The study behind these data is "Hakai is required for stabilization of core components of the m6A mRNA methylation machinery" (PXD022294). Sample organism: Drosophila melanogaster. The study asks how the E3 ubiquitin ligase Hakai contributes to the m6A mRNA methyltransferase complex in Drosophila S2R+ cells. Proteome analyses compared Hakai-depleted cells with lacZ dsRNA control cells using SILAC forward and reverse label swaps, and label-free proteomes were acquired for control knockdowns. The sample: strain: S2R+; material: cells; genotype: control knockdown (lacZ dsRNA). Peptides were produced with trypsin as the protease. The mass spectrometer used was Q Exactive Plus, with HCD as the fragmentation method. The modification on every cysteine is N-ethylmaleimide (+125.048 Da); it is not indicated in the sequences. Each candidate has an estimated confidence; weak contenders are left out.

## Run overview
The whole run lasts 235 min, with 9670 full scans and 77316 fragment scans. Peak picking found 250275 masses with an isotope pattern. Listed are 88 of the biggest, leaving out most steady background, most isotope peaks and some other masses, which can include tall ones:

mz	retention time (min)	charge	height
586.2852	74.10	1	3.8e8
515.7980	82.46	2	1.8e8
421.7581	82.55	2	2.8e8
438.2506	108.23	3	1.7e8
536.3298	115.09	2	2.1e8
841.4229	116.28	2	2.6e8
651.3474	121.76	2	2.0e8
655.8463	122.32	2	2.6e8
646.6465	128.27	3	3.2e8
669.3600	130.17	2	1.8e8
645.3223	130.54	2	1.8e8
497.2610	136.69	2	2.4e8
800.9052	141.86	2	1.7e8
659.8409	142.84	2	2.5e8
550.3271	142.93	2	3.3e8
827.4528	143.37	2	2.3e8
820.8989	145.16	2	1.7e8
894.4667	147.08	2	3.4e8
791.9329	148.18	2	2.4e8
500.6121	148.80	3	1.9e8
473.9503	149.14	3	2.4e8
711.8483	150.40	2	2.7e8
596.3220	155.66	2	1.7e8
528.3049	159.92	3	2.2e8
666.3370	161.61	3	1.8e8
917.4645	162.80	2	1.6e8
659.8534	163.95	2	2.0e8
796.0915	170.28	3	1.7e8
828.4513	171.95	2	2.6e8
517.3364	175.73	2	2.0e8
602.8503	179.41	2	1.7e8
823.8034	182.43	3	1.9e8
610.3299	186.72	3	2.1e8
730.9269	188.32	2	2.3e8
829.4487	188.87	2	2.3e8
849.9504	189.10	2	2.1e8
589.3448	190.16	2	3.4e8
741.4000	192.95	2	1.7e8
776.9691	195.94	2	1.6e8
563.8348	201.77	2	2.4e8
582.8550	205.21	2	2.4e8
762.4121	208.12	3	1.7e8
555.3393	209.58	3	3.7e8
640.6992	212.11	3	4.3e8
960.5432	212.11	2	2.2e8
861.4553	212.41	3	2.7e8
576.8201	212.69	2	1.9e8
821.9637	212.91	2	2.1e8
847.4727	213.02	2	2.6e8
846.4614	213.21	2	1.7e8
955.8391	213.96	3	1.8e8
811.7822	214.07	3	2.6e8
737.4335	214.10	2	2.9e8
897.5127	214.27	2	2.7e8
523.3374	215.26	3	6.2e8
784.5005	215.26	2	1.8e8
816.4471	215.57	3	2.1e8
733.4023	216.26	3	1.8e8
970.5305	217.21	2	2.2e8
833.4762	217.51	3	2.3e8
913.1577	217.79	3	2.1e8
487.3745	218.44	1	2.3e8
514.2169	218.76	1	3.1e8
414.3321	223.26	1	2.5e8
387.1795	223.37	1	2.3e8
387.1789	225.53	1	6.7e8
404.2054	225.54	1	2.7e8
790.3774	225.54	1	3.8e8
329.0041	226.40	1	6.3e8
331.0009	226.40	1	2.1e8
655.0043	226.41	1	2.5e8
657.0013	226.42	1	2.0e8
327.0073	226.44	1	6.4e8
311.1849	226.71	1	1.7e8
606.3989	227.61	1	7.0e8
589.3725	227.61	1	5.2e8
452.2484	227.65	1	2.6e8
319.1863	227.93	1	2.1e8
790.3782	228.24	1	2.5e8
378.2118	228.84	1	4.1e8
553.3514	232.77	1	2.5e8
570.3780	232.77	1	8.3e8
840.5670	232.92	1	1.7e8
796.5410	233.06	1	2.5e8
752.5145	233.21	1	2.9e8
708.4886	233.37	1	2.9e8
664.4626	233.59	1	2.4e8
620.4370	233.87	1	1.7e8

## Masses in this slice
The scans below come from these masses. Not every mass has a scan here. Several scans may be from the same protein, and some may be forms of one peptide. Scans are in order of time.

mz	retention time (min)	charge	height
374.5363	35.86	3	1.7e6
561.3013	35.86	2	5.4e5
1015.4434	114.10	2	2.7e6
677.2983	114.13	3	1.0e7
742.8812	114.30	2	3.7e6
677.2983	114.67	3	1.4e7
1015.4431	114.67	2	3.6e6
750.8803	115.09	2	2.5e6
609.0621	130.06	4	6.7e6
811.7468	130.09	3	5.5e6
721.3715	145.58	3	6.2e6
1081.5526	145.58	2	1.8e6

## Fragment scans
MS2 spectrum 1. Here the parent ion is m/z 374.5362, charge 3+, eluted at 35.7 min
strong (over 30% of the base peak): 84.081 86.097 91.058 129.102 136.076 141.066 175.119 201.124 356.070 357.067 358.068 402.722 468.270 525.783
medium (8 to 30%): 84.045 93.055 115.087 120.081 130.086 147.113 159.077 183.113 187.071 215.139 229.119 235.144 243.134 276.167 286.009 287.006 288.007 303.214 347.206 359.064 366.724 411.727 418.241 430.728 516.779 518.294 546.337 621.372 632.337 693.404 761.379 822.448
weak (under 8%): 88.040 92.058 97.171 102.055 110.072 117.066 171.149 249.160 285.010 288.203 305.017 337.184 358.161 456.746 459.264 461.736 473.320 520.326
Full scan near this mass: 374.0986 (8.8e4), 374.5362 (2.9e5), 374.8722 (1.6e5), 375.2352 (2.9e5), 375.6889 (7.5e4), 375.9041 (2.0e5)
Peptide: ADIEFKDRK
Match confidence: 99%
Marked peaks:
147.11: y1
303.21: y2
418.24: y3
546.34: y4
693.40: y5
347.21: y5++
822.45: y6
411.73: y6++
468.27: y7++
525.78: y8++
187.07: b2
129.10: y1-H2O
130.09: y1-NH3
402.72: y6-H2O++
459.26: y7-H2O++
516.78: y8-H2O++
159.08: a2
358.16: int(DIE)
518.29: int(IEFK)
84.05: immonium E-H2O
84.08: immonium K-NH3
86.10: immonium L/I
88.04: immonium D
102.06: immonium E
120.08: immonium F

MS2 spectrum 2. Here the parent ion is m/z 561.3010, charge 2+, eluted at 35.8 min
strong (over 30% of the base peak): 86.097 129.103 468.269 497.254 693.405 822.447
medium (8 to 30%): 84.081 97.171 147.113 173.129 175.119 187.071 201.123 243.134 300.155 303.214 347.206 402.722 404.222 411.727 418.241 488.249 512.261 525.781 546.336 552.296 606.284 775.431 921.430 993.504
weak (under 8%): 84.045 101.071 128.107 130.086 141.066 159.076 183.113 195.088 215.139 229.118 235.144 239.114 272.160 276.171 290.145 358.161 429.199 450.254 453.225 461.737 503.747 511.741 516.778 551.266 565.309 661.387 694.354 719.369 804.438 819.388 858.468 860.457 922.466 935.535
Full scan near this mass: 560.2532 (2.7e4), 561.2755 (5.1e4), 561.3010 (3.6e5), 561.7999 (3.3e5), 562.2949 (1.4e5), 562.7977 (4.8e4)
Same neutral mass as scan 1, at another charge and at about the same time. Recurring here: scan 1's y3, y4, y5, y5++, y6, y6++, y7++ and y8++.
Peptide: ADIEFKDRK
Match confidence: 99%
Marked peaks:
147.11: y1
303.21: y2
418.24: y3
546.34: y4
693.41: y5
347.21: y5++
822.45: y6
411.73: y6++
935.54: y7
468.27: y7++
525.78: y8++
187.07: b2
300.16: b3
429.20: b4
819.39: b7
488.25: b8++
129.10: y1-H2O
130.09: y1-NH3
804.44: y6-H2O
402.72: y6-H2O++
516.78: y8-H2O++
159.08: a2
272.16: a3
552.30: precursor-H2O++
201.12: int(DI-CO)
215.14: int(IE-CO)
229.12: int(DI)
243.13: int(IE)
276.17: int(FK)
358.16: int(DIE)
84.05: immonium E-H2O
84.08: immonium K-NH3
86.10: immonium L/I

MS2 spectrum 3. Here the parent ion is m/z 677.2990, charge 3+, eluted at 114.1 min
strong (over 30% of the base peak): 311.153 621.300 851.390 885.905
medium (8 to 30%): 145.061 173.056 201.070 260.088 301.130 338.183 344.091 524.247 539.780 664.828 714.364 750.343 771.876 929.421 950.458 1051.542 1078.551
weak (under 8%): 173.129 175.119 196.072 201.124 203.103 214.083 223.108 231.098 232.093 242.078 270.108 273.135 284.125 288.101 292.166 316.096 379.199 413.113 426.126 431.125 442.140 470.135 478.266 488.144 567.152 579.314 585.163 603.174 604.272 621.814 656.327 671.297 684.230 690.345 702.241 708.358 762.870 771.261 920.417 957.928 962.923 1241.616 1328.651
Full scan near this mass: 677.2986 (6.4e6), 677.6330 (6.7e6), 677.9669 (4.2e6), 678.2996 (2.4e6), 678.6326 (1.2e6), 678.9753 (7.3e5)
Peptide: DGSCDVSYKVTEPGEYR
Match confidence: 99%
Marked peaks:
175.12: y1
338.18: y2
524.25: y4
621.30: y5
311.15: y5++
750.34: y6
851.39: y7
950.46: y8
1078.55: y9
539.78: y9++
1241.62: y10
1328.65: y11
664.83: y11++
714.36: y12++
771.88: y13++
885.91: y14++
929.42: y15++
957.93: y16++
173.06: b2
260.09: b3
488.14: b4
603.17: b5
702.24: b6
604.27: y5-NH3
762.87: y13-H2O++
920.42: y15-H2O++
242.08: b3-H2O
470.14: b4-H2O
585.16: b5-H2O
684.23: b6-H2O
771.26: b7-H2O
145.06: a2
232.09: a3
671.30: precursor-H2O+++
173.13: int(VT-CO)
201.12: int(VT)
203.10: int(TE-CO)
231.10: int(TE)
284.13: int(EPG)
288.10: int(SC-CO)
292.17: int(YK)
316.10: int(SC)
344.09: int(CD)
379.20: int(SYK)
413.11: int(SCD-H2O)
431.13: int(SCD)
478.27: int(VSYK)

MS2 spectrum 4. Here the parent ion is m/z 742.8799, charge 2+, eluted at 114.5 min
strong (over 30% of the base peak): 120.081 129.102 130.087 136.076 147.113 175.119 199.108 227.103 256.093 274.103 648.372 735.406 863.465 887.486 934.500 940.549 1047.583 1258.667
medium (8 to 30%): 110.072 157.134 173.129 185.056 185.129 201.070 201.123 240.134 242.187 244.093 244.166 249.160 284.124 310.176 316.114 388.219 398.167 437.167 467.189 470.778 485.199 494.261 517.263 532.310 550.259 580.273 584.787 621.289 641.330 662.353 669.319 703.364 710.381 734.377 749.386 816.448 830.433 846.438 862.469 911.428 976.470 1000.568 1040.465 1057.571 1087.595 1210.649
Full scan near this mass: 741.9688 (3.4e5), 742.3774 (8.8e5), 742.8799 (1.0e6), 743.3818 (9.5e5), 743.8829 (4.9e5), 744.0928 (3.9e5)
Peptide: [+26.0157]-EAGGGSLAISVEGPSK
Match confidence: 90%
Marked peaks:
147.11: y1
388.22: y4
517.26: y5
703.36: y7
816.45: y8
887.49: y9
1000.57: y10
1087.60: y11
1258.67: y14
227.10: b2
284.12: b3
398.17: b5
485.20: b6
669.32: b8
129.10: y1-H2O
130.09: y1-NH3
467.19: b6-H2O
580.27: b7-H2O
199.11: a2
641.33: a8
734.38: precursor-NH3++

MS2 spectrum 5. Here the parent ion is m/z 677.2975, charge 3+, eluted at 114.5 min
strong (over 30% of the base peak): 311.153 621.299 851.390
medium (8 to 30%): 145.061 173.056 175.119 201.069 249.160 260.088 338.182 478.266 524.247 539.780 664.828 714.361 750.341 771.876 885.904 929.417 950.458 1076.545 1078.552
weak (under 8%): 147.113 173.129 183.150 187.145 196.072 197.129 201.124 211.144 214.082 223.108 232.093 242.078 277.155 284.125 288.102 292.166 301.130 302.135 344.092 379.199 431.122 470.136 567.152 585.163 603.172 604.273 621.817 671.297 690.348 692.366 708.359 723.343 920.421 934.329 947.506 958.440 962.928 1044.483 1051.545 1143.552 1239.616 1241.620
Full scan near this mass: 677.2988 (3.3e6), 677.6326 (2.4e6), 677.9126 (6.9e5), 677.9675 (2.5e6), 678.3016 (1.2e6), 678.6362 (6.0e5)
The same precursor as scan 3 and at about the same time. The peaks in common include scan 3's y9, y9++, y10, y11++, y12++, y13++, y14++ and y15++.
Peptide: DGSCDVSYKVTEPGEYR
Match confidence: 99%
Marked peaks:
175.12: y1
338.18: y2
524.25: y4
621.30: y5
311.15: y5++
750.34: y6
851.39: y7
950.46: y8
1078.55: y9
539.78: y9++
1241.62: y10
664.83: y11++
714.36: y12++
771.88: y13++
885.90: y14++
929.42: y15++
173.06: b2
260.09: b3
603.17: b5
604.27: y5-NH3
920.42: y15-H2O++
242.08: b3-H2O
470.14: b4-H2O
585.16: b5-H2O
934.33: b8-H2O
145.06: a2
232.09: a3
671.30: precursor-H2O+++
173.13: int(VT-CO)
201.12: int(VT)
284.13: int(EPG)
292.17: int(YK)
302.14: int(DVS)
344.09: int(CD)
379.20: int(SYK)
431.12: int(SCD)
478.27: int(VSYK)

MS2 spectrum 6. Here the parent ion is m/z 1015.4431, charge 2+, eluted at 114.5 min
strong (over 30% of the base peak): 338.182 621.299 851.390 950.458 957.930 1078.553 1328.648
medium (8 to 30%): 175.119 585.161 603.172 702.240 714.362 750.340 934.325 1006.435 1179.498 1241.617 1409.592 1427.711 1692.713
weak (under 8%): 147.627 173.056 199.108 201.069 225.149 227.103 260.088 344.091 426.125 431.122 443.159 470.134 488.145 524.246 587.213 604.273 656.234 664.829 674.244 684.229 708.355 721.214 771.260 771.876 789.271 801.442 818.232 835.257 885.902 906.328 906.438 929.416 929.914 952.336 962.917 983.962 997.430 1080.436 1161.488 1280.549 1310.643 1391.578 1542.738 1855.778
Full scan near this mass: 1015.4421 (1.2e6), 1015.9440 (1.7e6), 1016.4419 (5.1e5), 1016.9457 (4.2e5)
The same neutral mass as scan 5, at another charge and at about the same time. Shared peaks include that scan's y8, y9, y10, y11++, y12++, y13++, y14++ and y15++.
Peptide: DGSCDVSYKVTEPGEYR
Match confidence: 99%
Marked peaks:
175.12: y1
338.18: y2
524.25: y4
621.30: y5
750.34: y6
851.39: y7
950.46: y8
1078.55: y9
1241.62: y10
1328.65: y11
664.83: y11++
1427.71: y12
714.36: y12++
1542.74: y13
771.88: y13++
885.90: y14++
929.42: y15++
957.93: y16++
173.06: b2
260.09: b3
488.15: b4
603.17: b5
702.24: b6
789.27: b7
952.34: b8
1080.44: b9
1179.50: b10
1280.55: b11
1409.59: b12
1692.71: b15
1855.78: b16
604.27: y5-NH3
1310.64: y11-H2O
470.13: b4-H2O
585.16: b5-H2O
684.23: b6-H2O
771.26: b7-H2O
934.33: b8-H2O
1161.49: b10-H2O
1391.58: b12-H2O
674.24: a6
1006.44: precursor-H2O++
199.11: int(EP-CO)
227.10: int(EP)
344.09: int(CD)
431.12: int(SCD)
443.16: int(CDV)
929.91: y15++ iso1

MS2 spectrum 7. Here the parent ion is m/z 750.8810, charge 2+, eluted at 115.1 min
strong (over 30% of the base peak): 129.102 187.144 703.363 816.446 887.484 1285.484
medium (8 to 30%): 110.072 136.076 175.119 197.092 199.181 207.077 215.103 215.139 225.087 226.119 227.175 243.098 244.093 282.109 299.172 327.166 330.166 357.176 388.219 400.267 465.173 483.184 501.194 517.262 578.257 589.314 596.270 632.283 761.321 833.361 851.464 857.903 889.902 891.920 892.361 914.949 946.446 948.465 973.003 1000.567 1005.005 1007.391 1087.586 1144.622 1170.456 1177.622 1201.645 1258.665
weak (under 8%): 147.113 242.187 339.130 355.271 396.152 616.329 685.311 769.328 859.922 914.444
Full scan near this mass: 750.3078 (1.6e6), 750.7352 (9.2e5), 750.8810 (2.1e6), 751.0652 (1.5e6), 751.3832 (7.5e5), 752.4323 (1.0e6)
Peptide: [+42.0106]-EAGGGSLAISVEGPSK
Match confidence: 30%
Marked peaks:
147.11: y1
388.22: y4
517.26: y5
616.33: y6
703.36: y7
816.45: y8
887.48: y9
1000.57: y10
1144.62: y12
1201.65: y13
1258.67: y14
243.10: b2
501.19: b6
685.31: b8
129.10: y1-H2O
225.09: b2-H2O
282.11: b3-H2O
339.13: b4-H2O
396.15: b5-H2O
483.18: b6-H2O
596.27: b7-H2O
215.10: a2

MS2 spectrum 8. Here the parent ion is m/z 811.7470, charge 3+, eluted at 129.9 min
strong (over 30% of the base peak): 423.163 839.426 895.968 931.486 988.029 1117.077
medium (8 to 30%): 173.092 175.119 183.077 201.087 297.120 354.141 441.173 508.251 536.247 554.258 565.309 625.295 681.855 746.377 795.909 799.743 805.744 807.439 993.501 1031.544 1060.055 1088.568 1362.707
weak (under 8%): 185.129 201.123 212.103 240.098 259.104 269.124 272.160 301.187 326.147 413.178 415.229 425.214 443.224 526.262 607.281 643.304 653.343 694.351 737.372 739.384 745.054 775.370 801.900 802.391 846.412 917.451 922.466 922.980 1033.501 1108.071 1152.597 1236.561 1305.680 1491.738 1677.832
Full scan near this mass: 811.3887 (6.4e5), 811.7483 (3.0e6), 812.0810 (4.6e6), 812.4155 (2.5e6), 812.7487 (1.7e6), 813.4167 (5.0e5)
Peptide: EAGGGSLAISVEGPSKADIEFKDR
Match confidence: 99%
Marked peaks:
175.12: y1
565.31: y4
694.35: y5
807.44: y6
922.47: y7
993.50: y8
1305.68: y11
653.34: y11++
1362.71: y12
681.86: y12++
1491.74: y13
746.38: y13++
795.91: y14++
1677.83: y15
839.43: y15++
895.97: y16++
931.49: y17++
988.03: y18++
1031.54: y19++
1060.06: y20++
1088.57: y21++
1117.08: y22++
745.05: y22+++
1152.60: y23++
201.09: b2
643.30: b8
737.37: y13-H2O++
922.98: y17-NH3++
1108.07: y22-H2O++
183.08: b2-H2O
240.10: b3-H2O
297.12: b4-H2O
354.14: b5-H2O
441.17: b6-H2O
554.26: b7-H2O
625.30: b8-H2O
173.09: a2
805.74: precursor-H2O+++
185.13: int(LA)
201.12: int(SL)
259.10: int(GGGS)
272.16: int(SLA)

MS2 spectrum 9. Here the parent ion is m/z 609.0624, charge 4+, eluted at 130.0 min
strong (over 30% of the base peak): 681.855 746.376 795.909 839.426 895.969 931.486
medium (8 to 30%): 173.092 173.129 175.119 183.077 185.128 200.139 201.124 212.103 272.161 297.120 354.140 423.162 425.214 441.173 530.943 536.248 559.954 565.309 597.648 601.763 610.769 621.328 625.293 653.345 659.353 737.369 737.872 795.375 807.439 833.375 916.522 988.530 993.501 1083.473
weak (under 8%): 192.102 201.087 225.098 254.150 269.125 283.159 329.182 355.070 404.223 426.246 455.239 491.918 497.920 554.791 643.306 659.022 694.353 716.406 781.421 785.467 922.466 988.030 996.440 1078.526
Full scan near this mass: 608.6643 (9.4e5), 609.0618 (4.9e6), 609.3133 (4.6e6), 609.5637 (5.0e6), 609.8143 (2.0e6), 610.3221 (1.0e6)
The same neutral mass as scan 8, at another charge and at about the same time. The peaks in common include scan 8's y11++, y12++, y13++, y14++, y15++, y16++, y17++ and y18++.
Peptide: EAGGGSLAISVEGPSKADIEFKDR
Match confidence: 99%
Marked peaks:
175.12: y1
565.31: y4
283.16: y4++
694.35: y5
807.44: y6
404.22: y6++
922.47: y7
993.50: y8
653.35: y11++
681.86: y12++
746.38: y13++
497.92: y13+++
795.91: y14++
530.94: y14+++
839.43: y15++
559.95: y15+++
895.97: y16++
597.65: y16+++
931.49: y17++
621.33: y17+++
988.03: y18++
659.02: y18+++
201.09: b2
643.31: b8
737.37: y13-H2O++
183.08: b2-H2O
297.12: b4-H2O
354.14: b5-H2O
441.17: b6-H2O
625.29: b8-H2O
173.09: a2
173.13: int(SL-CO)
185.13: int(LA)
200.14: int(KA)
201.12: int(SL)
254.15: int(SLA-H2O)
272.16: int(SLA)
329.18: int(GSLA)
659.35: y18+++ iso1
737.87: y13-H2O++ iso1
988.53: y18++ iso1

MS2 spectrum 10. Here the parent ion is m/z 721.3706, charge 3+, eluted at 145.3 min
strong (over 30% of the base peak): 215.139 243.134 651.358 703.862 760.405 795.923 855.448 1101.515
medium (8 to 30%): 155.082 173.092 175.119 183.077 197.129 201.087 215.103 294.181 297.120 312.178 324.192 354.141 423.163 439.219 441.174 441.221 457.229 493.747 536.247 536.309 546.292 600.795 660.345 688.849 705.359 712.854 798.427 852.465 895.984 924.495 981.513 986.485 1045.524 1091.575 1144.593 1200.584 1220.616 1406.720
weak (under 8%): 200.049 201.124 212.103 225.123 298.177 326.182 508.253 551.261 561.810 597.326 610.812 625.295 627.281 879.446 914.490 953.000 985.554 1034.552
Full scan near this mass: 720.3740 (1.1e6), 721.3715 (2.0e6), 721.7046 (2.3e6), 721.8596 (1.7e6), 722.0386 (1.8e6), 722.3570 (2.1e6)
Relative to scan 8, this peptide measures about 271.13 Da lighter. Recurring here: scan 8's b2. Shifted by that mass, divided by the ion's charge: that scan's y4 to 294.18 (y2 here), y6 to 536.31 (y4 here), y11 to 1034.55 (y9 here), y12 to 1091.58 (y10 here), y12++ to 546.29 (y10++ here).
Peptide: EAGGGSLAISVEGPSKADIEFK
Match confidence: 99%
Marked peaks:
294.18: y2
536.31: y4
1034.55: y9
1091.58: y10
546.29: y10++
1220.62: y11
610.81: y11++
660.35: y12++
1406.72: y13
703.86: y13++
760.41: y14++
795.92: y15++
852.47: y16++
895.98: y17++
924.50: y18++
953.00: y19++
981.51: y20++
201.09: b2
183.08: b2-H2O
297.12: b4-H2O
354.14: b5-H2O
441.17: b6-H2O
625.30: b8-H2O
173.09: a2
Looks chimeric with: TPVVMENLVFHR (2+), giving y1 175.12, b3 298.18, y2 312.18, y7 914.49, y8 1045.52, y9 1144.59

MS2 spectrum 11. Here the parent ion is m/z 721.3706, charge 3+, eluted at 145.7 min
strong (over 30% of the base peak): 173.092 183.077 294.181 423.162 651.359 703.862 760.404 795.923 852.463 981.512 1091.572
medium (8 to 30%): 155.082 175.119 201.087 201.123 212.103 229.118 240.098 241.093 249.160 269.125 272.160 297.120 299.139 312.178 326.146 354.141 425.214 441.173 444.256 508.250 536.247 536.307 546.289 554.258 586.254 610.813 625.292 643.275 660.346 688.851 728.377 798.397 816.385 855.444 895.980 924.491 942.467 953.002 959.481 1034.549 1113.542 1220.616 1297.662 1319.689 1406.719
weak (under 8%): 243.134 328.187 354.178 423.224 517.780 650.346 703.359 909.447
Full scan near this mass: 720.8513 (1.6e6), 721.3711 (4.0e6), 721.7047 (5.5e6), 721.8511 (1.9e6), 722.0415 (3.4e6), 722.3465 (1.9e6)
The same precursor as scan 10 and at about the same time. Recurring here: scan 10's y13++, y14++, y15++, y16++, y17++, y18++, y19++ and y20++.
Peptide: EAGGGSLAISVEGPSKADIEFK
Match confidence: 99%
Marked peaks:
294.18: y2
423.22: y3
536.31: y4
1034.55: y9
517.78: y9++
1091.57: y10
546.29: y10++
1220.62: y11
610.81: y11++
1319.69: y12
660.35: y12++
1406.72: y13
703.86: y13++
760.40: y14++
795.92: y15++
852.46: y16++
895.98: y17++
924.49: y18++
953.00: y19++
981.51: y20++
201.09: b2
183.08: b2-H2O
240.10: b3-H2O
297.12: b4-H2O
354.14: b5-H2O
441.17: b6-H2O
554.26: b7-H2O
625.29: b8-H2O
173.09: a2
155.08: int(GP)
201.12: int(SL)
229.12: int(VE)
243.13: int(IE)
272.16: int(SLA)

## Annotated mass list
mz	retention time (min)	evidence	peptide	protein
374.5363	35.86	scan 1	ADIEFKDRK	cher
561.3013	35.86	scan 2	ADIEFKDRK	cher
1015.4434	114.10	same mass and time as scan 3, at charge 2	DGSCDVSYKVTEPGEYR	cher
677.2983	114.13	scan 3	DGSCDVSYKVTEPGEYR	cher
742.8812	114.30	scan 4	[+26.0157]-EAGGGSLAISVEGPSK	cher
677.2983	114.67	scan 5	DGSCDVSYKVTEPGEYR	cher
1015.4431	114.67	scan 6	DGSCDVSYKVTEPGEYR	cher
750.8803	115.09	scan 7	[+42.0106]-EAGGGSLAISVEGPSK (only a guess)	cher, if the peptide is right
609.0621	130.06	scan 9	EAGGGSLAISVEGPSKADIEFKDR	cher
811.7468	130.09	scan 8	EAGGGSLAISVEGPSKADIEFKDR	cher
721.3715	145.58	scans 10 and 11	EAGGGSLAISVEGPSKADIEFK	cher
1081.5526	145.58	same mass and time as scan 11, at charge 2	EAGGGSLAISVEGPSKADIEFK	cher

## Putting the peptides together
- Scans 1, 2, 3, 4, 5, 6, 8, 9, 10 and 11: 5 peptides of Filamin-A (cher, Q9VEN1). These scans cover residues 1831-1872 of its 2210 residues. Scan 7 may belong here too.